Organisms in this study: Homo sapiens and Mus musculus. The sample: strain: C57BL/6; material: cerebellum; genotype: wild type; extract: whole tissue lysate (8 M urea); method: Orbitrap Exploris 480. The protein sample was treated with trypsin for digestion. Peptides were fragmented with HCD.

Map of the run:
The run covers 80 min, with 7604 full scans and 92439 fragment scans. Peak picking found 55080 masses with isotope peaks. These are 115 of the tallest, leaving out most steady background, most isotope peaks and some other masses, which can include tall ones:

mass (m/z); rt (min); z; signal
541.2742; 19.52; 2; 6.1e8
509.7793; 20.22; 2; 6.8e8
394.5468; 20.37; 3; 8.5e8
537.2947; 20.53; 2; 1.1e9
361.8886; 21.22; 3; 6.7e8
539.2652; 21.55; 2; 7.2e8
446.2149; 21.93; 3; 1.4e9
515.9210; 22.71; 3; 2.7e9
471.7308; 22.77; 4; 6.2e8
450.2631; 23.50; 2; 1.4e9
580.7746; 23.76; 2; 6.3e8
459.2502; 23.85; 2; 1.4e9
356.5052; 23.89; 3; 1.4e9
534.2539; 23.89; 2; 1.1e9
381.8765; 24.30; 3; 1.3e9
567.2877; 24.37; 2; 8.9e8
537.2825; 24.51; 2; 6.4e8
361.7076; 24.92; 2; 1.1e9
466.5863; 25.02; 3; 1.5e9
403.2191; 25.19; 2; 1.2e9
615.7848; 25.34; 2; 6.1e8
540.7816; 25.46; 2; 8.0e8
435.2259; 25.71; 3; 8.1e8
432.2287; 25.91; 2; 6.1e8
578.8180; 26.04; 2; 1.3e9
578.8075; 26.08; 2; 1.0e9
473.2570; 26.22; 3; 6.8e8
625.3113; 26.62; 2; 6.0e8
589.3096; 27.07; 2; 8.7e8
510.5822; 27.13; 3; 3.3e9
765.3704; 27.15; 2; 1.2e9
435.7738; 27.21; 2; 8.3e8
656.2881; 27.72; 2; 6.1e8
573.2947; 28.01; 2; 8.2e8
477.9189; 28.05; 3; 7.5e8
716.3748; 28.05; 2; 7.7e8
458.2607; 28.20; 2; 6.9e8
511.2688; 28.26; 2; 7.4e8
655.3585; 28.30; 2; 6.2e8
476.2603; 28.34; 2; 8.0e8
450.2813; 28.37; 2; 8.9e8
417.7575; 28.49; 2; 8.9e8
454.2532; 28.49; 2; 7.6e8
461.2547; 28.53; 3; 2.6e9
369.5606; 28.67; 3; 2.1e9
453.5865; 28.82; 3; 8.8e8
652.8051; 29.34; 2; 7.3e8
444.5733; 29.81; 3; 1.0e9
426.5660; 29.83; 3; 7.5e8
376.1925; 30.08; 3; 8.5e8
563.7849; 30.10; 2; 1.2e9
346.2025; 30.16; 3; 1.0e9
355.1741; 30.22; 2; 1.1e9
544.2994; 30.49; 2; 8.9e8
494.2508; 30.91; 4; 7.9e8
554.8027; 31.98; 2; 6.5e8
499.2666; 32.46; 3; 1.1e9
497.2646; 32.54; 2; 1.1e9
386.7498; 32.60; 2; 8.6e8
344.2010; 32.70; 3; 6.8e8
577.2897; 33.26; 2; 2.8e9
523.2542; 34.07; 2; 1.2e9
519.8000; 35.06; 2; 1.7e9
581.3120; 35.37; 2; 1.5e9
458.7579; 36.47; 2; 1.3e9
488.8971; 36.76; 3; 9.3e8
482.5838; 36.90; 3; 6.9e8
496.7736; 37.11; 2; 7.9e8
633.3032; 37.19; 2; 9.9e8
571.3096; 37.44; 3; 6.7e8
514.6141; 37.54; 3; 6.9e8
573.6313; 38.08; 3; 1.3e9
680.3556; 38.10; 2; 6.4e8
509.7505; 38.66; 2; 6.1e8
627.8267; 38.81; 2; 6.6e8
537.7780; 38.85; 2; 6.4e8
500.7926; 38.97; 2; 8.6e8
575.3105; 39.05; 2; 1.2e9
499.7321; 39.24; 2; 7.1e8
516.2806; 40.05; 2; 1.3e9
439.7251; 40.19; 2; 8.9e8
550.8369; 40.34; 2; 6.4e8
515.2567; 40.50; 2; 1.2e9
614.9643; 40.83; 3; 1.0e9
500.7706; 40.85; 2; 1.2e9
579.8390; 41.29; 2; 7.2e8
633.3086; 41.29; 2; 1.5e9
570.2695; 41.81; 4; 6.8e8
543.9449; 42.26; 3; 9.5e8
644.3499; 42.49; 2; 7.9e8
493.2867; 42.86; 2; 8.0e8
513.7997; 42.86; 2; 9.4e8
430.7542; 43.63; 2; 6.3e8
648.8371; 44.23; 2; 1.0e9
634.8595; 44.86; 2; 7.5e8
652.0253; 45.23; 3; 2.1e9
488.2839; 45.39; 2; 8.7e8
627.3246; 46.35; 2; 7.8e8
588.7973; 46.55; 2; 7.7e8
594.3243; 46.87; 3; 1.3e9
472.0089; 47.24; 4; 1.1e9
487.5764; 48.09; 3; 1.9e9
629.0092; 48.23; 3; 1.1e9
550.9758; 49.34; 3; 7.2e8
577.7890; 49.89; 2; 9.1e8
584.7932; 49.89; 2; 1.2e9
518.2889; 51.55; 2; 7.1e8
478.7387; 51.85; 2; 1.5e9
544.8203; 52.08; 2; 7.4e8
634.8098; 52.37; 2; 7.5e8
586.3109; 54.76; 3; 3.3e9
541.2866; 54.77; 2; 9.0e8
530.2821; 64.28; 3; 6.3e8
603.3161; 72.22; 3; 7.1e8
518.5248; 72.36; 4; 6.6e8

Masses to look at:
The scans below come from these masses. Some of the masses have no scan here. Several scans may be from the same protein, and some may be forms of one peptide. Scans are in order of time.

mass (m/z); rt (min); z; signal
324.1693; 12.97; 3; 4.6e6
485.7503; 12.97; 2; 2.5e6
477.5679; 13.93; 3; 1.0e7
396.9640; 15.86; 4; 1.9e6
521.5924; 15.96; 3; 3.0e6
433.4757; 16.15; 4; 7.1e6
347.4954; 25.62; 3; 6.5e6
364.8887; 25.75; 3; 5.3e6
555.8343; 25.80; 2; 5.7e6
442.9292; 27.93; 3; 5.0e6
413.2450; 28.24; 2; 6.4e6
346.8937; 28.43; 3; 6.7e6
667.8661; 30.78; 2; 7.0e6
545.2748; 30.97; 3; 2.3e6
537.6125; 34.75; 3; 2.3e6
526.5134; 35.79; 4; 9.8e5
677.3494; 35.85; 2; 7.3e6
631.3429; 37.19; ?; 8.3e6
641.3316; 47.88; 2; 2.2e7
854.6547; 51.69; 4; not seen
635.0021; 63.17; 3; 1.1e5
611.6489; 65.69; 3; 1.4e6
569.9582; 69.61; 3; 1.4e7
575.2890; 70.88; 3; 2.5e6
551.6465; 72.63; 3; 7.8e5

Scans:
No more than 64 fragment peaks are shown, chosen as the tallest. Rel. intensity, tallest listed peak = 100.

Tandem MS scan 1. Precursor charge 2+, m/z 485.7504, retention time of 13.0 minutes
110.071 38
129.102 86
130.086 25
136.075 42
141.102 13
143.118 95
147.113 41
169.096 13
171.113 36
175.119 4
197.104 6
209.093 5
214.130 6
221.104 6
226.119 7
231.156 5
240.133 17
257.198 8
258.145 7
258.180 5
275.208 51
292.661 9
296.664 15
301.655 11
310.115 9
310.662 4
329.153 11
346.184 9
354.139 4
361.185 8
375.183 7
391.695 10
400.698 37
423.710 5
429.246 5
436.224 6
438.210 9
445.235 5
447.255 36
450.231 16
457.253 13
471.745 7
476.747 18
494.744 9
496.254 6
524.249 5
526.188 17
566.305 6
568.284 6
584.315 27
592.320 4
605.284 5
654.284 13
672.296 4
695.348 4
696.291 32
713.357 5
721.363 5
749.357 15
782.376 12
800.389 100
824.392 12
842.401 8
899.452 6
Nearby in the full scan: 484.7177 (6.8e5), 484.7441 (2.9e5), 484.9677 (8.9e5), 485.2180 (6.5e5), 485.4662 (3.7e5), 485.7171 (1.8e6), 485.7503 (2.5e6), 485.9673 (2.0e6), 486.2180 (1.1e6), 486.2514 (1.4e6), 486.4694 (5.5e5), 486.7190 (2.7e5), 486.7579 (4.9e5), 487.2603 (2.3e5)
Assigned peaks:
* 147.113 = y_1 +K
* 275.208 = y_2 +K
* 447.255 = y_4 +GD
* 584.315 = y_5 +H
* 292.661 = y_5 2+
* 713.357 = y_6 +E
* 800.389 = y_7 +S
* 400.698 = y_7 2+
* 899.452 = y_8 +V
* 450.231 = y_8 2+
* 171.113 = b_2 +AV
* 258.145 = b_3 +S
* 524.249 = b_5 +EH
* 696.291 = b_7 +GD
* 824.392 = b_8 +K
* 129.102 = y_1-H2O
* 130.086 = y_1-NH3
* 257.198 = y_2-H2O
* 258.180 = y_2-NH3
* 429.246 = y_4-H2O
* 566.305 = y_5-H2O
* 695.348 = y_6-H2O
* 782.376 = y_7-H2O
* 391.695 = y_7-H2O 2+
* 240.133 = b_3-H2O
* 143.118 = a_2
* 496.254 = a_5
* 476.747 = p-H2O 2+
* 310.115 = internal-HGD
* 354.139 = internal-SEH
* 438.210 = internal-HGDK
* 110.071 = immonium H
Peptide candidates: {"AVSEHGDKK": 0.99}

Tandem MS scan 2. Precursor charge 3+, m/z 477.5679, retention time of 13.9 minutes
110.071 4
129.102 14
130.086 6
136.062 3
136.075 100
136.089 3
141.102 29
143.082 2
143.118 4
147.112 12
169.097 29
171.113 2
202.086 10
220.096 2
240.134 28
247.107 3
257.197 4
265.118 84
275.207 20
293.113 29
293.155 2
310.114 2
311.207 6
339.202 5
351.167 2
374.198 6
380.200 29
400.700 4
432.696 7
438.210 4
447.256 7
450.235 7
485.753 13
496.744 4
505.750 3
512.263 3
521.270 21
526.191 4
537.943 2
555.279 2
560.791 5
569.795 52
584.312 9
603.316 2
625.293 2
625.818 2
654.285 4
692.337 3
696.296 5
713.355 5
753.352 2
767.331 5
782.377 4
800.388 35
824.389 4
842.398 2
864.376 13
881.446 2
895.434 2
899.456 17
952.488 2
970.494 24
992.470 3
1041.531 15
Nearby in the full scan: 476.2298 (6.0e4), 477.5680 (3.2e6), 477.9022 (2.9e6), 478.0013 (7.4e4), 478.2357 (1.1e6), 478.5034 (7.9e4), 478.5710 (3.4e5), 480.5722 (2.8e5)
Relative to scan 1, this peptide measures about 460.20 Da heavier. Recurring here: that scan's y_2, y_4, y_5, y_6, y_7, y_7 2+, y_8 and y_8 2+.
Assigned peaks:
* 147.112 = y_1 +K
* 275.207 = y_2 +K
* 447.256 = y_4 +GD
* 584.312 = y_5 +H
* 713.355 = y_6 +E
* 800.388 = y_7 +S
* 400.700 = y_7 2+
* 899.456 = y_8 +V
* 450.235 = y_8 2+
* 970.494 = y_9 +A
* 485.753 = y_9 2+
* 1041.531 = y_10 +A
* 521.270 = y_10 2+
* 569.795 = y_11 2+ +P
* 380.200 = y_11 3+
* 293.113 = b_2 +YE
* 129.102 = y_1-H2O
* 130.086 = y_1-NH3
* 257.197 = y_2-H2O
* 782.377 = y_7-H2O
* 881.446 = y_8-H2O
* 952.488 = y_9-H2O
* 512.263 = y_10-H2O 2+
* 560.791 = y_11-H2O 2+
* 265.118 = a_2
* 141.102 = internal-PA-CO
* 143.082 = internal-AA
* 143.118 = internal-AV-CO
* 169.097 = internal-PA
* 171.113 = internal-AV
* 240.134 = internal-PAA
* 310.114 = internal-HGD
* 339.202 = internal-PAAV
* 438.210 = internal-HGDK
* 555.279 = internal-PAAVSE
* 110.071 = immonium H
* 136.075 = immonium Y
Peptide candidates: {"YEPAAVSEHGDKK": 0.99}

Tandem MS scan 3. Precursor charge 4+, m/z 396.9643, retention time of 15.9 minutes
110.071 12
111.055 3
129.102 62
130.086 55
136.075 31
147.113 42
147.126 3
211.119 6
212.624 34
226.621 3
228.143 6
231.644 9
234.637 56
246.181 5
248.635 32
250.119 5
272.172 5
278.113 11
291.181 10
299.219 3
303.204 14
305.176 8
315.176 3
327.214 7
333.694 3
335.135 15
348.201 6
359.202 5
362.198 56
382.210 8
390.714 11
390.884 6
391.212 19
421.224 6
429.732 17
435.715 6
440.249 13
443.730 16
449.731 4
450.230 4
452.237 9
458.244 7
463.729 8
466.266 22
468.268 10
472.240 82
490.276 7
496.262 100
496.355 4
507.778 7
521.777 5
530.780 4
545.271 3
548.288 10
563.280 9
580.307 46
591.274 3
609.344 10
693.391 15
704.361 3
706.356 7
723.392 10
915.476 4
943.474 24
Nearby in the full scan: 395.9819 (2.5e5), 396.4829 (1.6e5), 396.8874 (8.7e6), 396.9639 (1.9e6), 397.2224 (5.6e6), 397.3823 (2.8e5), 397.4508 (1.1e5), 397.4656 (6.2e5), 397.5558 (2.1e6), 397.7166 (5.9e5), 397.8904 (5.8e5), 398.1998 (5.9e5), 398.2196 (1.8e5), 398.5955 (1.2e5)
Assigned peaks:
* 272.172 = y_2 +PR
* 333.694 = y_5 2+ +THR
* 390.714 = y_6 2+ +N
* 440.249 = y_7 2+ +V
* 548.288 = y_9 2+ +TD
* 228.143 = b_2 +AR
* 327.214 = b_3 +V
* 490.276 = b_4 +Y
* 706.356 = b_6 +TD
* 211.119 = b_2-NH3
* 299.219 = a_3
* 110.071 = immonium H
* 136.075 = immonium Y
Peptide candidates: {"ARVYTDVNTHRPR": 0.90}

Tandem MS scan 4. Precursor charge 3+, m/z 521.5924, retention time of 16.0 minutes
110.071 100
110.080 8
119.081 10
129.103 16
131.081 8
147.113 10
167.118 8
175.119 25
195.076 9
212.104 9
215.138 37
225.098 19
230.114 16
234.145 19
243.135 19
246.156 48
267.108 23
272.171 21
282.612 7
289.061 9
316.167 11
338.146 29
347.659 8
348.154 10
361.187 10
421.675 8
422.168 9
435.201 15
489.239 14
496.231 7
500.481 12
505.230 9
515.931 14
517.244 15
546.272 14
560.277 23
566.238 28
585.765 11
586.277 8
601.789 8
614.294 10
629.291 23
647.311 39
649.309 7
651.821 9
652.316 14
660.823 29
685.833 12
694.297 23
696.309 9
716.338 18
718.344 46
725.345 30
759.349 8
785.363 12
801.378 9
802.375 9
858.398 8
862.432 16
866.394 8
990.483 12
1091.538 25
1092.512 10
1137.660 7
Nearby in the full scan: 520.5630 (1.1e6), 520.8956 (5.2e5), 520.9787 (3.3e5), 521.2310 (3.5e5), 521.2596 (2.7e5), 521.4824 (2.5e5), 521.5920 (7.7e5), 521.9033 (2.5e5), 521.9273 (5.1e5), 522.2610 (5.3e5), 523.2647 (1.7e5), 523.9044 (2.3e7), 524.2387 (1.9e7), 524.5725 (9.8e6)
Assigned peaks:
* 147.113 = y_1 +K
* 234.145 = y_2 +S
* 862.432 = y_7
* 990.483 = y_8 +Q
* 1091.538 = y_9 +T
* 546.272 = y_9 2+
* 660.823 = y_11 2+ +TQ
* 725.345 = y_12 2+ +E
* 243.135 = b_2 +IE
* 129.103 = y_1-H2O
* 601.789 = y_10-NH3 2+
* 651.821 = y_11-H2O 2+
* 652.316 = y_11-NH3 2+
* 716.338 = y_12-H2O 2+
* 215.138 = a_2
Peptide candidates: {"IETQTQEEVRDSK": 0.99}
Likely co-fragmented peptide: HEAPMQM[+15.9949]ASAQDAR, 3+, precursor 520.23. Ions: y_1 175.119, y_2 246.156, b_2 267.108, b_3 338.146, b_4 435.201, y_4 489.239, y_5 560.277, b_5 566.238, y_6 647.311, b_6 694.297

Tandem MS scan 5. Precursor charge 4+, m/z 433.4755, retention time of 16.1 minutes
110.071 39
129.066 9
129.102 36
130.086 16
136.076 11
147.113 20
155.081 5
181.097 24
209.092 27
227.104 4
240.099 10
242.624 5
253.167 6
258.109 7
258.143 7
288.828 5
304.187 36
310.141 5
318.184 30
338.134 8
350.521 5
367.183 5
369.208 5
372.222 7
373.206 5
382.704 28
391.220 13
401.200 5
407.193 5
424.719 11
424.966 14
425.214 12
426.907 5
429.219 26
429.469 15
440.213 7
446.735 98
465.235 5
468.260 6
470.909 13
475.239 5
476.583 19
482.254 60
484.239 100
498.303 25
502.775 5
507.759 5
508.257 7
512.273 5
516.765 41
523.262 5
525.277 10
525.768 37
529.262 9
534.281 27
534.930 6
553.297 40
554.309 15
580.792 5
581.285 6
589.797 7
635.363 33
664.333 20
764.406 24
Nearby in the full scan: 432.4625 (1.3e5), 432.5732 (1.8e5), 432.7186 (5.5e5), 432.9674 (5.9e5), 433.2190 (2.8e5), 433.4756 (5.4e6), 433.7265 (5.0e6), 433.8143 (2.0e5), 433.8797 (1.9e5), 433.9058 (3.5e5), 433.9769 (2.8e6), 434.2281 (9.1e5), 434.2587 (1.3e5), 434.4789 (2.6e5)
Assigned peaks:
* 147.113 = y_1 +K
* 373.206 = y_3 +PE
* 553.297 = y_5 +PT[-18.0106]
* 484.239 = y_9 2+
* 498.303 = b_4
* 635.363 = b_5 +H
* 318.184 = b_5 2+
* 764.406 = b_6 +E
* 382.704 = b_6 2+
* 446.735 = b_7 2+ +Q
* 482.254 = b_8 2+ +A
* 525.768 = b_9 2+ +S
* 589.797 = b_10 2+ +Q
* 129.102 = y_1-H2O
* 130.086 = y_1-NH3
* 258.143 = y_2-H2O
* 664.333 = y_6-NH3
* 475.239 = y_9-H2O 2+
* 253.167 = b_2-NH3
* 516.765 = b_9-H2O 2+
* 580.792 = b_10-H2O 2+
* 581.285 = b_10-NH3 2+
* 429.219 = p-NH3 4+
* 181.097 = internal-PT[-18.0106]
* 209.092 = internal-PE-H2O
* 227.104 = internal-PE
* 240.099 = internal-EQ-H2O
* 258.109 = internal-EQ
* 310.141 = internal-T[-18.0106]PE
* 407.193 = internal-PT[-18.0106]PE
* 110.071 = immonium H
* 429.469 = p-NH3 4+ isotope
Peptide candidates: {"LRVEHEQASQPT[-18.0106]PEK": 0.85}

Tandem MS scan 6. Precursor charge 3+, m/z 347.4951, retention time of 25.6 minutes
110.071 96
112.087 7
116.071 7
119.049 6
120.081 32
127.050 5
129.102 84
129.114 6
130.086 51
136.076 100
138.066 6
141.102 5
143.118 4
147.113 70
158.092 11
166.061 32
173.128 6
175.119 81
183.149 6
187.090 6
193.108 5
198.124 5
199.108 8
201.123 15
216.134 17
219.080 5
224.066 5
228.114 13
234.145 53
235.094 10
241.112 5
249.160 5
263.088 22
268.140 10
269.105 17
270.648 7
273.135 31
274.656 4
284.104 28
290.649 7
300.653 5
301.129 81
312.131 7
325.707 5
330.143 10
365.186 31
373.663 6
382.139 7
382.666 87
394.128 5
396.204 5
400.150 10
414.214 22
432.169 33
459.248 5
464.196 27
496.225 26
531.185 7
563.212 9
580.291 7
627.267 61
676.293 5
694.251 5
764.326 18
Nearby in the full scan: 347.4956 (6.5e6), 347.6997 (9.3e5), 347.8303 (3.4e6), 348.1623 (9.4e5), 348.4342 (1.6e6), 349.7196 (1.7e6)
Assigned peaks:
* 147.113 = y_1 +K
* 234.145 = y_2 +S
* 365.186 = y_3 +M
* 496.225 = y_4 +M
* 627.267 = y_5 +M
* 764.326 = y_6 +H
* 382.666 = y_6 2+
* 464.196 = y_7 2+ +Y
* 414.214 = b_3 +LYH
* 273.135 = b_4 2+ +M
* 676.293 = b_5 +M
* 129.102 = y_1-H2O
* 130.086 = y_1-NH3
* 216.134 = y_2-H2O
* 373.663 = y_6-H2O 2+
* 396.204 = b_3-H2O
* 249.160 = a_2
* 219.080 = internal-MS
* 235.094 = internal-MM-CO
* 241.112 = internal-HM-CO
* 263.088 = internal-MM
* 269.105 = internal-HM
* 301.129 = internal-YH
* 394.128 = internal-MMM
* 400.150 = internal-HMM
* 432.169 = internal-YHM
* 531.185 = internal-HMMM
* 563.212 = internal-YHMM
* 110.071 = immonium H
* 136.076 = immonium Y
Peptide candidates: {"LYHMMMSK": 0.99}

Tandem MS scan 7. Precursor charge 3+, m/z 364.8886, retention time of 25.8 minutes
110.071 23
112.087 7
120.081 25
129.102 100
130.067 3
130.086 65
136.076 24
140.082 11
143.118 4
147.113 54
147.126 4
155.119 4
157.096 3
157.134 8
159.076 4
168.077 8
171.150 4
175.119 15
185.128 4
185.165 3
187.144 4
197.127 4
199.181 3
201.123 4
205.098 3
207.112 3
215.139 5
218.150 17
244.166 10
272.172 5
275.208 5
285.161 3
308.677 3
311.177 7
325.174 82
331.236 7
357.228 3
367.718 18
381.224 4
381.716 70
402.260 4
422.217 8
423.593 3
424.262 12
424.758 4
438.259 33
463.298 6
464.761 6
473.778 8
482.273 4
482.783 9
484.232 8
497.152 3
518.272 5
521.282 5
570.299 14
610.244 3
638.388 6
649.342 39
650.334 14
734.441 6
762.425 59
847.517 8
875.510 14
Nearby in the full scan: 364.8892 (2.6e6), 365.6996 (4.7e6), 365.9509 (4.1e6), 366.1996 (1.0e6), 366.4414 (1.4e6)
Assigned peaks:
* 147.113 = y_1 +K
* 218.150 = y_2 +A
* 331.236 = y_3 +L
* 649.342 = b_6
* 325.174 = b_6 2+
* 762.425 = b_7 +I
* 381.716 = b_7 2+
* 875.510 = b_8 +L
* 438.259 = b_8 2+
* 473.778 = b_9 2+ +A
* 129.102 = y_1-H2O
* 130.086 = y_1-NH3
* 201.123 = y_2-NH3
* 168.077 = b_2-H2O
* 422.217 = b_4-NH3
* 521.282 = b_5-NH3
* 847.517 = a_8
* 157.134 = internal-LA-CO
* 185.128 = internal-LA
* 112.087 = immonium R-NH3
Peptide candidates: {"QGPRVE[-18.0106]ILAK": 0.40}

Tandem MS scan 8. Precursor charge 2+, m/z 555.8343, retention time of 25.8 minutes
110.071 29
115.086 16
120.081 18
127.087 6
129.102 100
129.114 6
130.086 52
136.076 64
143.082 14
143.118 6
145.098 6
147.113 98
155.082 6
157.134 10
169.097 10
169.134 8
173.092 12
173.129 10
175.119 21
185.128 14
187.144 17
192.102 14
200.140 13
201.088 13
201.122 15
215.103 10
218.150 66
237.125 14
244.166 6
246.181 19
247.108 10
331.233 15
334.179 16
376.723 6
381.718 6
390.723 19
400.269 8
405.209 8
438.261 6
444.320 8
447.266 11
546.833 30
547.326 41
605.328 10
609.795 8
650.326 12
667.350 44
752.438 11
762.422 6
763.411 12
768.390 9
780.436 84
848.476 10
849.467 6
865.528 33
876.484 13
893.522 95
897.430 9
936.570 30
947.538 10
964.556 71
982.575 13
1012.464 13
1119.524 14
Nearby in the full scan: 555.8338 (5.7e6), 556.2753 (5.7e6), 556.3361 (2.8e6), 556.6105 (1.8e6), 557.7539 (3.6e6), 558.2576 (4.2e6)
Assigned peaks:
* 147.113 = y_1 +K
* 218.150 = y_2 +A
* 331.233 = y_3 +L
* 444.320 = y_4 +I
* 667.350 = b_6
* 334.179 = b_6 2+
* 780.436 = b_7 +I
* 390.723 = b_7 2+
* 893.522 = b_8 +L
* 447.266 = b_8 2+
* 964.556 = b_9 +A
* 129.102 = y_1-H2O
* 130.086 = y_1-NH3
* 200.140 = y_2-H2O
* 201.122 = y_2-NH3
* 650.326 = b_6-NH3
* 762.422 = b_7-H2O
* 763.411 = b_7-NH3
* 381.718 = b_7-H2O 2+
* 876.484 = b_8-NH3
* 438.261 = b_8-H2O 2+
* 947.538 = b_9-NH3
* 752.438 = a_7
* 865.528 = a_8
* 546.833 = p-H2O 2+
* 547.326 = p-NH3 2+
* 127.087 = internal-GP-CO
* 155.082 = internal-GP
* 157.134 = internal-LA-CO
* 185.128 = internal-LA
* 129.114 = immonium R
Peptide candidates: {"QGPRVEILAK": 0.90}

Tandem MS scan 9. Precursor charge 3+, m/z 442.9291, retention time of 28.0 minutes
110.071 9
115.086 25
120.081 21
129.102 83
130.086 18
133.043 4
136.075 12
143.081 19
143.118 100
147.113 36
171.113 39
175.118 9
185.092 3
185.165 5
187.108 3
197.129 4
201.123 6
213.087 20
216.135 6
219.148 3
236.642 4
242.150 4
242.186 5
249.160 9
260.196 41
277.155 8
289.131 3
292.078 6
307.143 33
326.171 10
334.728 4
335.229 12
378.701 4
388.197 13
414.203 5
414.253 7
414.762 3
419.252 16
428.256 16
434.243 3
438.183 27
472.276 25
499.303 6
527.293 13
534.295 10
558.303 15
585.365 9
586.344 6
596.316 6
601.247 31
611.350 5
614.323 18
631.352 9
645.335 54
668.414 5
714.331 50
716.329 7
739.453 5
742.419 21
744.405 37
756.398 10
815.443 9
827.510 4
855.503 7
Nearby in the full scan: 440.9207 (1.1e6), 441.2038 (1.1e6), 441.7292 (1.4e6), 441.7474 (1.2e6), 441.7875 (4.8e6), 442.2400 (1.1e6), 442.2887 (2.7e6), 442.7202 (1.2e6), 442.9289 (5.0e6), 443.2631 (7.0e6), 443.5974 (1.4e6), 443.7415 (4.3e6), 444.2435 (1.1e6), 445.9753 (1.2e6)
Assigned peaks:
* 147.113 = y_1 +K
* 260.196 = y_2 +L
* 472.276 = y_4 +PD
* 236.642 = y_4 2+
* 585.365 = y_5 +L
* 527.293 = b_5
* 614.323 = b_6 +S
* 742.419 = b_7 +K
* 855.503 = b_8 +L
* 428.256 = b_8 2+
* 534.295 = b_10 2+ +PD
* 129.102 = y_1-H2O
* 130.086 = y_1-NH3
* 242.186 = y_2-H2O
* 596.316 = b_6-H2O
* 419.252 = b_8-H2O 2+
* 827.510 = a_8
* 242.150 = internal-AGL
* 326.171 = internal-LPD
Peptide candidates: {"ERAGLSKLPDLK": 0.99}

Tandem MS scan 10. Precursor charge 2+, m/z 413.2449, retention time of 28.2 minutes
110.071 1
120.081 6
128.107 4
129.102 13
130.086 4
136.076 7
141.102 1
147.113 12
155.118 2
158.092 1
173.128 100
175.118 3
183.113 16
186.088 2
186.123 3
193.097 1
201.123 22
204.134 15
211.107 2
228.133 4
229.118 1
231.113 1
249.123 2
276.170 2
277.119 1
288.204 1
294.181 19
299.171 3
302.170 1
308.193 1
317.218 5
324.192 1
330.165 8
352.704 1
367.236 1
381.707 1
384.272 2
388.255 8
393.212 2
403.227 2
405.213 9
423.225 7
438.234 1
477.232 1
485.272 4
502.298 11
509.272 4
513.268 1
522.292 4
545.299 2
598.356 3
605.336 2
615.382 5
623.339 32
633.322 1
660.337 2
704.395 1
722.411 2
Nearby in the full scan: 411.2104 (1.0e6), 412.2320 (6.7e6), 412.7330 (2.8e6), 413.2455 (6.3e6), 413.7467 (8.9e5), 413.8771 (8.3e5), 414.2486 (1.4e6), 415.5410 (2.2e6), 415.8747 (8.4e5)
Assigned peaks:
* 147.113 = y_1 +K
* 204.134 = y_2 +G
* 317.218 = y_3 +L
* 388.255 = y_4 +A
* 502.298 = y_5 +N
* 615.382 = y_6 +L
* 308.193 = y_6 2+
* 211.107 = b_2 +[-18.0106]-EV
* 324.192 = b_3 +L
* 438.234 = b_4 +N
* 509.272 = b_5 +A
* 129.102 = y_1-H2O
* 130.086 = y_1-NH3
* 186.123 = y_2-H2O
* 485.272 = y_5-NH3
* 598.356 = y_6-NH3
* 193.097 = b_2-H2O
* 183.113 = a_2
* 299.171 = internal-LNA
Peptide candidates: {"[-18.0106]-EVLNALGK": 0.75}

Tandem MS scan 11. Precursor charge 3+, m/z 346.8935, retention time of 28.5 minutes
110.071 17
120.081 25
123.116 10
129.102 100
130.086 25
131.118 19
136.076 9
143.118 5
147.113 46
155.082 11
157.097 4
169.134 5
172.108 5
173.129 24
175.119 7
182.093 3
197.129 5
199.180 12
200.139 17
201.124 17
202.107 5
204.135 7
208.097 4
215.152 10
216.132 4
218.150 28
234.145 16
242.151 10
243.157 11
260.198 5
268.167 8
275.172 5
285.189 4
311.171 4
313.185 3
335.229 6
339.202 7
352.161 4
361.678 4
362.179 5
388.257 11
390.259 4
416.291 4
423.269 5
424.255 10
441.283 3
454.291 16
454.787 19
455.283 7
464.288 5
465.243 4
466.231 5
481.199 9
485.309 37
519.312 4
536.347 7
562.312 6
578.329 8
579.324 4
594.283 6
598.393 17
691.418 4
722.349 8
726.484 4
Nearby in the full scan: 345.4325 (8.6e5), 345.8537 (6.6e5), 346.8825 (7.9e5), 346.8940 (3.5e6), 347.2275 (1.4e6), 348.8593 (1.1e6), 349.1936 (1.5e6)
Assigned peaks:
* 147.113 = y_1 +K
* 218.150 = y_2 +A
* 388.257 = y_4 +GI
* 485.309 = y_5 +P
* 243.157 = y_5 2+
* 598.393 = y_6 +L
* 726.484 = y_7 +K
* 242.151 = b_2 +IQ
* 313.185 = b_3 +A
* 441.283 = b_4 +K
* 129.102 = y_1-H2O
* 130.086 = y_1-NH3
* 200.139 = y_2-H2O
* 201.124 = y_2-NH3
* 454.787 = y_9-NH3 2+
* 423.269 = b_4-H2O
* 424.255 = b_4-NH3
* 536.347 = b_5-H2O
* 691.418 = b_7-NH3
* 285.189 = a_3
* 268.167 = internal-LPG
* 339.202 = internal-PGIA
Peptide candidates: {"IQAKLPGIAK": 0.99}

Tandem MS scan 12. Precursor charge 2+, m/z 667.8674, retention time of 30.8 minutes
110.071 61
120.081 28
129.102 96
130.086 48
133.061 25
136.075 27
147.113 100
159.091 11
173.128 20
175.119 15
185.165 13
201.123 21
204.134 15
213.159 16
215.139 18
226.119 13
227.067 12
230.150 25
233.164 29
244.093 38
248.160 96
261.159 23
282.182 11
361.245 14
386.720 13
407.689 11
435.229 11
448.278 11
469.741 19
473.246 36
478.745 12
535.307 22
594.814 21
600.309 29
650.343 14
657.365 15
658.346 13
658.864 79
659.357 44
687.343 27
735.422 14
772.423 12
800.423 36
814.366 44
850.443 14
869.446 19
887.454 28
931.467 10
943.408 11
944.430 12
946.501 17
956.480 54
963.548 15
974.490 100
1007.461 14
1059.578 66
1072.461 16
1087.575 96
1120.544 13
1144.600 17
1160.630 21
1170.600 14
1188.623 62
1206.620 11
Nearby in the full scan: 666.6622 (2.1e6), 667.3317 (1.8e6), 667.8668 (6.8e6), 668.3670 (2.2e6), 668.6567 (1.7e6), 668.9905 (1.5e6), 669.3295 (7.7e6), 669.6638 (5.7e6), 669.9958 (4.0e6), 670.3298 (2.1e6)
Assigned peaks:
* 147.113 = y_1 +K
* 248.160 = y_2 +T
* 361.245 = y_3 +L
* 448.278 = y_4 +S
* 535.307 = y_5 +S
* 735.422 = y_7 +SI
* 850.443 = y_8 +D
* 963.548 = y_9 +I
* 600.309 = b_5
* 687.343 = b_6 +S
* 800.423 = b_7 +I
* 887.454 = b_8 +S
* 974.490 = b_9 +S
* 1087.575 = b_10 +L
* 1188.623 = b_11 +T
* 594.814 = b_11 2+
* 129.102 = y_1-H2O
* 130.086 = y_1-NH3
* 230.150 = y_2-H2O
* 946.501 = y_9-NH3
* 869.446 = b_8-H2O
* 435.229 = b_8-H2O 2+
* 956.480 = b_9-H2O
* 478.745 = b_9-H2O 2+
* 1170.600 = b_11-H2O
* 1059.578 = a_10
* 1160.630 = a_11
* 658.864 = p-H2O 2+
* 659.357 = p-NH3 2+
* 173.128 = internal-SI-CO
* 201.123 = internal-SI
* 215.139 = internal-LT
Peptide candidates: {"NTRIDSISSLTK": 0.99}

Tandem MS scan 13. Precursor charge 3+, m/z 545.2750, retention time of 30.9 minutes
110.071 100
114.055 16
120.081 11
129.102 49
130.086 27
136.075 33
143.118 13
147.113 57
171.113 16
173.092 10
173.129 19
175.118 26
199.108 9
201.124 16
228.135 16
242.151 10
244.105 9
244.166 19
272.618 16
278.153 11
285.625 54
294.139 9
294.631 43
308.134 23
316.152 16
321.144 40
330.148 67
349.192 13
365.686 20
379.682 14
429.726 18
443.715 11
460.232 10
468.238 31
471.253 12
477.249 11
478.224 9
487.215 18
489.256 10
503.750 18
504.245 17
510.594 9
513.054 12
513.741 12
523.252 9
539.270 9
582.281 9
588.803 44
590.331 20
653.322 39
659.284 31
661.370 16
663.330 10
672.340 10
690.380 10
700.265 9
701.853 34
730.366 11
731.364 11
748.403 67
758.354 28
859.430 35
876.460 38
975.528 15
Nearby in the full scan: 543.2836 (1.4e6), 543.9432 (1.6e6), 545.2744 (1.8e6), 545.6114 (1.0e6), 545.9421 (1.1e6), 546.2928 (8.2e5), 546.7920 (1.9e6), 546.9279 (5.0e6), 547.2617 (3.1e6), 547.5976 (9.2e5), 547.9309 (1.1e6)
Assigned peaks:
* 147.113 = y_1 +K
* 278.153 = y_2 +M
* 349.192 = y_3 +A
* 477.249 = y_4 +Q
* 590.331 = y_5 +L
* 661.370 = y_6 +A
* 748.403 = y_7 +S
* 876.460 = y_8 +Q
* 975.528 = y_9 +V
* 244.105 = b_4 2+
* 294.631 = b_5 2+ +T
* 659.284 = b_6 +A
* 330.148 = b_6 2+
* 758.354 = b_7 +V
* 379.682 = b_7 2+
* 443.715 = b_8 2+ +Q
* 129.102 = y_1-H2O
* 130.086 = y_1-NH3
* 859.430 = y_8-NH3
* 429.726 = y_8-H2O 2+
* 285.625 = b_5-H2O 2+
* 321.144 = b_6-H2O 2+
* 478.224 = b_9-H2O 2+
* 513.741 = b_10-H2O 2+
* 730.366 = a_7
* 539.270 = p-H2O 3+
* 143.118 = internal-AV-CO
* 171.113 = internal-AV
* 173.092 = internal-TA
* 228.135 = internal-VQ
* 242.151 = internal-LQ
* 110.071 = immonium H
Peptide candidates: {"HPDHTAVQSALQAMK": 0.99}

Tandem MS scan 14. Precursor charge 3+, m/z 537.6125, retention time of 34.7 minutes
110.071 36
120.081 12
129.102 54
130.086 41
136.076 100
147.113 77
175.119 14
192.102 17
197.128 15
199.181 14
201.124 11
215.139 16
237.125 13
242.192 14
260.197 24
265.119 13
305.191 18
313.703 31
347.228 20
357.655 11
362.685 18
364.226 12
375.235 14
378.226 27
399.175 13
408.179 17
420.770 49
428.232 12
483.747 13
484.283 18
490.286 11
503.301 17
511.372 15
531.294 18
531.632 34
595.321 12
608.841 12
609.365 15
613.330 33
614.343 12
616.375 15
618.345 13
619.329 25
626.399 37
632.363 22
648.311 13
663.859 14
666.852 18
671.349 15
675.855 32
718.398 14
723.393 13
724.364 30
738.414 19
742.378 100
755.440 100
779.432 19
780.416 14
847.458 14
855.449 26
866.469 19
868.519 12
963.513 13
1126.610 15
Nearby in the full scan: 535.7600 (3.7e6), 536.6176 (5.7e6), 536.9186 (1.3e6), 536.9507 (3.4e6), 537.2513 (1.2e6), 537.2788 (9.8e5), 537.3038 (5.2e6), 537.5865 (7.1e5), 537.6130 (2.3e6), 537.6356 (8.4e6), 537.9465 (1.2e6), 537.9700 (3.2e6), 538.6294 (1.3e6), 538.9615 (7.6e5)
Assigned peaks:
* 175.119 = y_1 +R
* 375.235 = y_3 +SL
* 503.301 = y_4 +Q
* 616.375 = y_5 +L
* 779.432 = y_6 +Y
* 866.469 = y_7 +S
* 963.513 = y_8 +P
* 648.311 = b_7
* 110.071 = immonium H
* 136.076 = immonium Y
Peptide candidates: {"SPAHSPAPSYLQSLR": 0.99}
Likely co-fragmented peptide: KRILDEIEEHSIK, 3+, precursor 537.30. Ions: y_1 147.113, y_2 260.197, y_3 347.228, y_4 484.283, b_4 511.372, y_5 613.330, b_5 626.399, b_6 755.440, y_7 855.449, b_7 868.519, b_9 1126.610

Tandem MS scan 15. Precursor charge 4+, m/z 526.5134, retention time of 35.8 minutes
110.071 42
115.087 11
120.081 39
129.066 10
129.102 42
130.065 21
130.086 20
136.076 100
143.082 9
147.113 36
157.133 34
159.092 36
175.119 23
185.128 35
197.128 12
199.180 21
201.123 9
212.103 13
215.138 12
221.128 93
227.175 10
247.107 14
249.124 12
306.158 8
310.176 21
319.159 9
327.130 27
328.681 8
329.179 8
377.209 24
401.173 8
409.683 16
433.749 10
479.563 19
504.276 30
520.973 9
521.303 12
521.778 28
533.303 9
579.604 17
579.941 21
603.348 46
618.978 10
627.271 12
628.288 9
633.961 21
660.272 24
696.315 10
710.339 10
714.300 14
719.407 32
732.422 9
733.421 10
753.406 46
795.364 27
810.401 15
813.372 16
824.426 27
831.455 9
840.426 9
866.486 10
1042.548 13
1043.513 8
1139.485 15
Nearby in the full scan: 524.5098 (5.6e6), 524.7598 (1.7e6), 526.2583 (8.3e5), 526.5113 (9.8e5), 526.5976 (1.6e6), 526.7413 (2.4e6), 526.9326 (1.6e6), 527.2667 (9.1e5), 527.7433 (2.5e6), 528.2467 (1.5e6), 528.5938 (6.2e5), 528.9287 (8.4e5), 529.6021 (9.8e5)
Assigned peaks:
* 147.113 = y_1 +K
* 319.159 = y_3 +GD
* 504.276 = y_5 +GK
* 603.348 = y_6 +V
* 831.455 = y_8 +DI
* 1042.548 = y_10 +PN
* 521.778 = y_10 2+
* 618.978 = y_18 3+
* 249.124 = b_2 +TF
* 129.102 = y_1-H2O
* 130.086 = y_1-NH3
* 628.288 = b_12-NH3 2+
* 221.128 = a_2
* 327.130 = internal-PND
* 110.071 = immonium H
* 120.081 = immonium F
Peptide candidates: {"TFSDSTHVSVPNDIVGKGDK": 0.90}

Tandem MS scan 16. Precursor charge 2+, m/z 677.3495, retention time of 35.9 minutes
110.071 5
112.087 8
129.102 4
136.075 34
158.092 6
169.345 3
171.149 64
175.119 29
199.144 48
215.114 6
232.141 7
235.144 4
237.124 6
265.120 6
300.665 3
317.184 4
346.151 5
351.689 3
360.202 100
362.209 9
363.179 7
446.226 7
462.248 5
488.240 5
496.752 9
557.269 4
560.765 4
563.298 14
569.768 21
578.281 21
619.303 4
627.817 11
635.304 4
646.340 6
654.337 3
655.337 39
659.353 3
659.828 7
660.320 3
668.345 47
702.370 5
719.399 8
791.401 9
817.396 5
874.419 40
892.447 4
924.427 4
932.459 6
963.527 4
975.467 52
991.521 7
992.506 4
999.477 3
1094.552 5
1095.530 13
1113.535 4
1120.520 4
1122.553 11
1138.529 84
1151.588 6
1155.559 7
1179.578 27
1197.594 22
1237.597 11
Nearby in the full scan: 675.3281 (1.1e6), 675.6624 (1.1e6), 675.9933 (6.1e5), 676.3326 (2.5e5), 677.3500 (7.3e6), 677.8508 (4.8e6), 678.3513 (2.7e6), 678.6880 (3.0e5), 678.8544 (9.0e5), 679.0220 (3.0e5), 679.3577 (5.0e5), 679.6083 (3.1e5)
Assigned peaks:
* 175.119 = y_1 +R
* 232.141 = y_2 +G
* 363.179 = y_3 +M
* 462.248 = y_4 +V
* 563.298 = y_5 +T
* 719.399 = y_6 +R
* 360.202 = y_6 2+
* 446.226 = y_8 2+ +GD
* 496.752 = y_9 2+ +T
* 1155.559 = y_10 +Y
* 578.281 = y_10 2+
* 627.817 = y_11 2+ +V
* 199.144 = b_2 +VV
* 362.209 = b_3 +Y
* 635.304 = b_6 +TGD
* 791.401 = b_7 +R
* 892.447 = b_8 +T
* 991.521 = b_9 +V
* 1122.553 = b_10 +M
* 1179.578 = b_11 +G
* 158.092 = y_1-NH3
* 215.114 = y_2-NH3
* 346.151 = y_3-NH3
* 702.370 = y_6-NH3
* 351.689 = y_6-NH3 2+
* 817.396 = y_7-NH3
* 874.419 = y_8-NH3
* 975.467 = y_9-NH3
* 488.240 = y_9-NH3 2+
* 1138.529 = y_10-NH3
* 569.768 = y_10-NH3 2+
* 1237.597 = y_11-NH3
* 619.303 = y_11-NH3 2+
* 171.149 = a_2
* 963.527 = a_9
* 1151.588 = a_11
* 668.345 = p-H2O 2+
* 237.124 = internal-YT-CO
* 265.120 = internal-YT
* 112.087 = immonium R-NH3
* 136.075 = immonium Y
Peptide candidates: {"VVYTGDRTVMGR": 0.99}

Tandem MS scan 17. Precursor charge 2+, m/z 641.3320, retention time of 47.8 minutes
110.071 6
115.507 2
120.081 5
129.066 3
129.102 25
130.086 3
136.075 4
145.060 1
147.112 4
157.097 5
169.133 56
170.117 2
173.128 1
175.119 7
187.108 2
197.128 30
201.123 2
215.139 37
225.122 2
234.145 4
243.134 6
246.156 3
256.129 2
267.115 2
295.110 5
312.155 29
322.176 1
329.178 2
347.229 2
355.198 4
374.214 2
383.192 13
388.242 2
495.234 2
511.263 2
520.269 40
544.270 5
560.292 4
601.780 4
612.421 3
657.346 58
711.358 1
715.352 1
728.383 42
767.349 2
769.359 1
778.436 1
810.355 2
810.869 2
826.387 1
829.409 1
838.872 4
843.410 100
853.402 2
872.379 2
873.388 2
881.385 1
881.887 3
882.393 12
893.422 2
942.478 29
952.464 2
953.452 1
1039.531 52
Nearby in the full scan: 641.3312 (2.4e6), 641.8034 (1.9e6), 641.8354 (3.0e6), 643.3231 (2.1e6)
Assigned peaks:
* 175.119 = y_1 +R
* 246.156 = y_2 +A
* 374.214 = y_3 +Q
* 560.292 = y_4 +W
* 657.346 = y_5 +P
* 329.178 = y_5 2+
* 728.383 = y_6 +A
* 843.410 = y_7 +D
* 942.478 = y_8 +V
* 1039.531 = y_9 +P
* 520.269 = y_9 2+
* 243.134 = b_2 +EI
* 711.358 = y_6-NH3
* 826.387 = y_7-NH3
* 511.263 = y_9-H2O 2+
* 225.122 = b_2-H2O
* 322.176 = b_3-H2O
* 215.139 = a_2
* 169.133 = internal-PV-CO
* 197.128 = internal-PV
* 312.155 = internal-PVD
* 383.192 = internal-PVDA
Peptide candidates: {"EIPVDAPWQAR": 0.99}

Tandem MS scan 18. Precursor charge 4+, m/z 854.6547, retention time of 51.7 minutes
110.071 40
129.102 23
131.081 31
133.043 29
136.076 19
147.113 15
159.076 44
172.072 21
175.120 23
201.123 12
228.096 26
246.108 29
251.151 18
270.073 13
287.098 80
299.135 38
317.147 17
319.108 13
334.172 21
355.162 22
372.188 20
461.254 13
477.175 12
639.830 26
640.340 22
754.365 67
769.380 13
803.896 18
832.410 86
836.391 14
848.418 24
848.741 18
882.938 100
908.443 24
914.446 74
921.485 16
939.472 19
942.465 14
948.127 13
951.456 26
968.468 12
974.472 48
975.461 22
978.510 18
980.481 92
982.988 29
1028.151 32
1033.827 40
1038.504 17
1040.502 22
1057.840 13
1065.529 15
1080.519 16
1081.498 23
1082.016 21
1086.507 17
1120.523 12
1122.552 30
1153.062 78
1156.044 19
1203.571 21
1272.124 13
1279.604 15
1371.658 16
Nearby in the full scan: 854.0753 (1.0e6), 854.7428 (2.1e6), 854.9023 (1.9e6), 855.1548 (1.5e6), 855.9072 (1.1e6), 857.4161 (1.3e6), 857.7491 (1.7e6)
Assigned peaks:
* 175.120 = y_1 +R
* 639.830 = y_11 2+
* 754.365 = y_14 2+ +GGD
* 803.896 = y_15 2+ +V
* 832.410 = y_16 2+ +G
* 882.938 = y_17 2+ +T
* 939.472 = y_18 2+ +L
* 982.988 = y_19 2+ +S
* 1040.502 = y_20 2+ +D
* 1153.062 = y_22 2+ +PQ
* 1203.571 = y_23 2+ +T
* 1272.124 = y_24 2+ +H
* 848.418 = y_24 3+
* 914.446 = y_26 3+ +PT
* 948.127 = y_27 3+ +T
* 980.481 = y_28 3+ +P
* 1033.827 = y_29 3+ +C[+57.0215]
* 1086.507 = y_31 3+ +SA
* 159.076 = b_2 +SA
* 246.108 = b_3 +S
* 317.147 = b_4 +A
* 477.175 = b_5 +C[+57.0215]
* 974.472 = y_19-NH3 2+
* 228.096 = b_3-H2O
* 299.135 = b_4-H2O
* 131.081 = a_2
* 201.123 = internal-SL
* 319.108 = internal-SAC[+57.0215]
* 110.071 = immonium H
* 133.043 = immonium C(cam)
Peptide candidates: {"SASAC[+57.0215]PTPTHTPQDSLTGVGGDVQEAFAQSSRR": 0.99}

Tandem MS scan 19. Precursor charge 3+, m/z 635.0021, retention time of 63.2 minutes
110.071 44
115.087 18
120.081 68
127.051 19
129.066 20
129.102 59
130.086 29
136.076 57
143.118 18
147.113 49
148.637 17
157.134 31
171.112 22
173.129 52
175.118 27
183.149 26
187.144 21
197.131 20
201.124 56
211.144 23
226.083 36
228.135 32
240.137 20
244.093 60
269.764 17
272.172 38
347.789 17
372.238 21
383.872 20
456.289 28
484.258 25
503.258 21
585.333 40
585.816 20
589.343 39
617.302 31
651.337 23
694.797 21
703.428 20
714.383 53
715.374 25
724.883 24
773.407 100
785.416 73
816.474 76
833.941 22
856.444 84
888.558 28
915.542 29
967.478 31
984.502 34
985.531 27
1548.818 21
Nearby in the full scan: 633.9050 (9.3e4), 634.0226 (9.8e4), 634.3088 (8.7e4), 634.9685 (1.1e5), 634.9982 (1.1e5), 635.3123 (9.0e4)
Assigned peaks:
* 147.113 = y_1 +K
* 503.258 = y_4 +PVC[+57.0215]
* 617.302 = y_5 +N
* 773.407 = y_6 +R
* 585.816 = y_10 2+
* 651.337 = y_11 2+ +M
* 724.883 = y_12 2+ +F
* 244.093 = b_2 +EN
* 129.102 = y_1-H2O
* 130.086 = y_1-NH3
* 226.083 = b_2-H2O
* 120.081 = immonium F
Peptide candidates: {"ENLPFMNAVLRNPVC[+57.0215]K selected as M+1": 0.90}

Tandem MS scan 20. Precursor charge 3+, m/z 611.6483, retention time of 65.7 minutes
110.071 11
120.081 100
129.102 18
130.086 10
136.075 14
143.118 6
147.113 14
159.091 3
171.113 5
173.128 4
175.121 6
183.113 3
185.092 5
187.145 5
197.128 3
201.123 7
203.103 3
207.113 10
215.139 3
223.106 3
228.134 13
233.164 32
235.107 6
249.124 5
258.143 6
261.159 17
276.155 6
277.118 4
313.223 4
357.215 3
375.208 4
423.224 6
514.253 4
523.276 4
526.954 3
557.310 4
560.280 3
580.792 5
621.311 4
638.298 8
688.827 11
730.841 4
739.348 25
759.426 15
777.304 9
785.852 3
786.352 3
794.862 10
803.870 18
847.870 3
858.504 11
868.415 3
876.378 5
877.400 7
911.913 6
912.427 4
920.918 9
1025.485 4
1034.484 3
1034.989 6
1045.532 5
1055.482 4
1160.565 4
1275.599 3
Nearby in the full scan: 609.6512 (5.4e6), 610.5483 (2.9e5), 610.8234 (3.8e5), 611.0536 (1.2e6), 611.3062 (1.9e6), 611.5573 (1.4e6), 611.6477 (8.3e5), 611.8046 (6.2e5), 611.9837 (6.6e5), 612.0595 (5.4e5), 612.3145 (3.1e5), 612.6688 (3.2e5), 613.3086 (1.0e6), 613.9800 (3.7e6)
Assigned peaks:
* 147.113 = y_1 +K
* 759.426 = y_7
* 858.504 = y_8 +V
* 777.304 = b_7
* 876.378 = b_8 +V
* 129.102 = y_1-H2O
* 130.086 = y_1-NH3
* 357.215 = y_3-H2O
Peptide candidates: {"M[+15.9949]SINAEDVVVGDLVEVK": 0.90}

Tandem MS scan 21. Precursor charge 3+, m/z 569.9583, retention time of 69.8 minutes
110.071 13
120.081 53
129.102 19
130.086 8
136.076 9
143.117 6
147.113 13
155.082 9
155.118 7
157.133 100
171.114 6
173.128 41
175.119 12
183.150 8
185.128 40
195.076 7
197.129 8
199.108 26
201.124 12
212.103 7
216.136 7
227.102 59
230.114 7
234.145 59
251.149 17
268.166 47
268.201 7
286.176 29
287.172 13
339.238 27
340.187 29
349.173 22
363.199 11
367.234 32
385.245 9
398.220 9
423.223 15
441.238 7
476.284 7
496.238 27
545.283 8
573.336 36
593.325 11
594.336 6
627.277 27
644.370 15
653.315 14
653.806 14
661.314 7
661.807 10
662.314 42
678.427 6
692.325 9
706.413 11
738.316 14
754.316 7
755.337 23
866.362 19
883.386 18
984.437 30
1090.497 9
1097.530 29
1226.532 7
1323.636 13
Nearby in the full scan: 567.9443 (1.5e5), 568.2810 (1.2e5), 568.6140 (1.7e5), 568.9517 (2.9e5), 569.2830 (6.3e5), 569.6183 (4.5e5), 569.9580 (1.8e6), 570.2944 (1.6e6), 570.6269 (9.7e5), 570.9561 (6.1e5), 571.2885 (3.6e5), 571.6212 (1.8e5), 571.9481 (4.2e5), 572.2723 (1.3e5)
Assigned peaks:
* 147.113 = y_1 +K
* 234.145 = y_2 +S
* 349.173 = y_3 +D
* 496.238 = y_4 +F
* 627.277 = y_5 +M
* 755.337 = y_6 +Q
* 883.386 = y_7 +Q
* 984.437 = y_8 +T
* 1097.530 = y_9 +L
* 1323.636 = y_11 +PE
* 662.314 = y_11 2+
* 185.128 = b_2 +AL
* 286.176 = b_3 +T
* 385.245 = b_4 +V
* 129.102 = y_1-H2O
* 130.086 = y_1-NH3
* 216.136 = y_2-H2O
* 738.316 = y_6-NH3
* 866.362 = y_7-NH3
* 653.315 = y_11-H2O 2+
* 653.806 = y_11-NH3 2+
* 268.166 = b_3-H2O
* 367.234 = b_4-H2O
* 593.325 = b_6-H2O
* 706.413 = b_7-H2O
* 157.133 = a_2
* 173.128 = internal-TV-CO
* 197.129 = internal-VP
* 199.108 = internal-PE-CO
* 201.124 = internal-TV
* 212.103 = internal-TQ-H2O
* 227.102 = internal-PE
* 230.114 = internal-TQ
* 340.187 = internal-PEL
* 120.081 = immonium F
Peptide candidates: {"ALTVPELTQQMFDSK": 0.99}

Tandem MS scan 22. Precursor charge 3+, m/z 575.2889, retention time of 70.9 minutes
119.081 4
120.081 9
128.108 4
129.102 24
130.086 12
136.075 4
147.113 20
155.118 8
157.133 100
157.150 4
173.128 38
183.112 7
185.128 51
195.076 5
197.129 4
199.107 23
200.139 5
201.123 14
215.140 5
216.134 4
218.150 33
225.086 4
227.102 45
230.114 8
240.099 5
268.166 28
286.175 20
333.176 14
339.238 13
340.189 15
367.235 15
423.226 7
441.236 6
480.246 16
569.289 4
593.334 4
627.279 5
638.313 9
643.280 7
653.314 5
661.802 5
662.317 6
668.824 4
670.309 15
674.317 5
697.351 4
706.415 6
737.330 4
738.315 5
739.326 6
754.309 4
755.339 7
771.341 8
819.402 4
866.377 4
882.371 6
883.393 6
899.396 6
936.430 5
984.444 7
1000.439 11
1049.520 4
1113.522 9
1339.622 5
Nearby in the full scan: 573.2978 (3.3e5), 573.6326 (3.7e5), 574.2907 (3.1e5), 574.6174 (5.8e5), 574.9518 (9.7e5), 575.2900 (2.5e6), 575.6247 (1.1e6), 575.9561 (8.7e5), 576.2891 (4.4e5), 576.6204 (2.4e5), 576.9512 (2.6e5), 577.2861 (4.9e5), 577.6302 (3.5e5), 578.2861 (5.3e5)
Against scan 21, this peptide measures about 15.99 Da heavier. The peaks in common include that scan's b_2, b_3 and y_1. Shifted by that mass: scan 21's y_5 to 643.280, y_6 to 771.341, y_7 to 899.396, y_8 to 1000.439, y_9 to 1113.522.
Assigned peaks:
* 147.113 = y_1 +K
* 643.280 = y_5
* 771.341 = y_6 +Q
* 899.396 = y_7 +Q
* 1000.439 = y_8 +T
* 1113.522 = y_9 +L
* 1339.622 = y_11 +PE
* 670.309 = y_11 2+
* 185.128 = b_2 +AL
* 286.175 = b_3 +T
* 129.102 = y_1-H2O
* 130.086 = y_1-NH3
* 216.134 = y_2-H2O
* 754.309 = y_6-NH3
* 882.371 = y_7-NH3
* 1049.520 = y_9-CH4SO
* 638.313 = y_11-CH4SO 2+
* 661.802 = y_11-NH3 2+
* 268.166 = b_3-H2O
* 367.235 = b_4-H2O
* 593.334 = b_6-H2O
* 706.415 = b_7-H2O
* 157.133 = a_2
* 569.289 = p-H2O 3+
* 173.128 = internal-TV-CO
* 183.112 = internal-TV-H2O
* 197.129 = internal-VP
* 199.107 = internal-PE-CO
* 201.123 = internal-TV
* 215.140 = internal-LT
* 227.102 = internal-PE
* 230.114 = internal-TQ
* 340.189 = internal-PEL
* 441.236 = internal-PELT
* 697.351 = internal-PELTQQ
* 120.081 = immonium F
Peptide candidates: {"ALTVPELTQQM[+15.9949]FDSK": 0.99}

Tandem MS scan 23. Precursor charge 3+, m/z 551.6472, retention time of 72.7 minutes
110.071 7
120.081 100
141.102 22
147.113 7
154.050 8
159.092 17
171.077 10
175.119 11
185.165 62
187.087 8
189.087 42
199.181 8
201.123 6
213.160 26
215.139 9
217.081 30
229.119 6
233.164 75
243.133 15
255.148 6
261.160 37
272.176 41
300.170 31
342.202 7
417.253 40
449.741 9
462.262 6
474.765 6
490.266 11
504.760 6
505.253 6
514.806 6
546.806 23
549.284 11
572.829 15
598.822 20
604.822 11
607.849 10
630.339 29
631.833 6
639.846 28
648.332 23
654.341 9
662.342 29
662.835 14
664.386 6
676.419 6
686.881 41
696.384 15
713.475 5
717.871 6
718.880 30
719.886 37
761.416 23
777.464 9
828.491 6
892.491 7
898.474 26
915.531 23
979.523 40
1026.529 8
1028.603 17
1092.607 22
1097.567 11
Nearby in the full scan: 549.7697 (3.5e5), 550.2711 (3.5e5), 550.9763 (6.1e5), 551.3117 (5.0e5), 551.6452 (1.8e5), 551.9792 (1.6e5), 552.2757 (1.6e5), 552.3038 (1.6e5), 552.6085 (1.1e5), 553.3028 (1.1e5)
Assigned peaks:
* 147.113 = y_1 +K
* 676.419 = y_5
* 777.464 = y_6 +T
* 892.491 = y_7 +D
* 979.523 = y_8 +S
* 490.266 = y_8 2+
* 1092.607 = y_9 +L
* 546.806 = y_9 2+
* 639.846 = y_10 2+ +W
* 696.384 = y_11 2+ +I
* 261.160 = b_2 +FL
* 828.491 = y_7-CH4SO
* 915.531 = y_8-CH4SO
* 1028.603 = y_9-CH4SO
* 514.806 = y_9-CH4SO 2+
* 607.849 = y_10-CH4SO 2+
* 664.386 = y_11-CH4SO 2+
* 233.164 = a_2
* 120.081 = immonium F
* 159.092 = immonium W
Peptide candidates: {"FLIWLSDTLLM[+15.9949]RK selected as M+1": 0.99}

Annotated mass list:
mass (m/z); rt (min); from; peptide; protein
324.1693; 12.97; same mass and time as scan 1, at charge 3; AVSEHGDKK; Atp1a1
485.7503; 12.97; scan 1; AVSEHGDKK; Atp1a1
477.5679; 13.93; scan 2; YEPAAVSEHGDKK; Atp1a1
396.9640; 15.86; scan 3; ARVYTDVNTHRPR; Csnk2a1 (or a close relative)
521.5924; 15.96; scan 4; IETQTQEEVRDSK; Scg2
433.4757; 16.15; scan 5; LRVEHEQASQPT[-18.0106]PEK; Dtna
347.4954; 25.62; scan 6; LYHMMMSK; Prex1
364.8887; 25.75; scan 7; QGPRVE[-18.0106]ILAK (only a guess); Prex1, if the peptide is right
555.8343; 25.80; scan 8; QGPRVEILAK; Prex1
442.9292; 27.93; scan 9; ERAGLSKLPDLK; Tomm20
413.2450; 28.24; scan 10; [-18.0106]-EVLNALGK (uncertain); Maoa, if the peptide is right
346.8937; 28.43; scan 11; IQAKLPGIAK; Rtn3
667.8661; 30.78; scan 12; NTRIDSISSLTK; Rtn3
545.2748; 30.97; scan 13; HPDHTAVQSALQAMK; Prex1
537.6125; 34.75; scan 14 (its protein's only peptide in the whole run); SPAHSPAPSYLQSLR; Tmem198b (rests on one peptide)
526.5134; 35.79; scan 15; TFSDSTHVSVPNDIVGKGDK; Luzp1
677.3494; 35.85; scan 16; VVYTGDRTVMGR; Atp1a1
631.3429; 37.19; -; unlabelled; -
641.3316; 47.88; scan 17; EIPVDAPWQAR; Maoa
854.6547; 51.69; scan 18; SASAC[+57.0215]PTPTHTPQDSLTGVGGDVQEAFAQSSRR; Dtna
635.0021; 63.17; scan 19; ENLPFMNAVLRNPVC[+57.0215]K selected as M+1; Inpp4b
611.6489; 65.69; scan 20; M[+15.9949]SINAEDVVVGDLVEVK; Atp1a1
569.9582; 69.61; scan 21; ALTVPELTQQMFDSK; Tubb2a (or a close relative)
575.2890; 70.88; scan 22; ALTVPELTQQM[+15.9949]FDSK; Tubb2a (or a close relative)
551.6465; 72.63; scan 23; FLIWLSDTLLM[+15.9949]RK selected as M+1; Gdpd1

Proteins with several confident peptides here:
- Scans 1, 2, 16 and 20: 4 peptides of Sodium/potassium-transporting ATPase subunit alpha-1 (Atp1a1, Q8VDN2). These scans cover residues 10-22, 178-194 and 258-269 of its 1023 residues.
- Scans 5 and 18: 2 peptides of Dystrobrevin alpha (Dtna, Q9D2N4). These scans cover residues 490-504 and 583-615 of its 746 residues.
- Scans 6, 8 and 13: 3 peptides of Phosphatidylinositol 3,4,5-trisphosphate-dependent Rac exchanger 1 protein (Prex1, Q69ZK0). These scans cover residues 212-226, 411-418 and 1614-1623 of its 1650 residues. Scan 7 may belong here too.
- Scans 11 and 12: 2 peptides of Reticulon-3 (Rtn3, Q9ES97). These scans cover residues 747-758 and 951-960 of its 964 residues.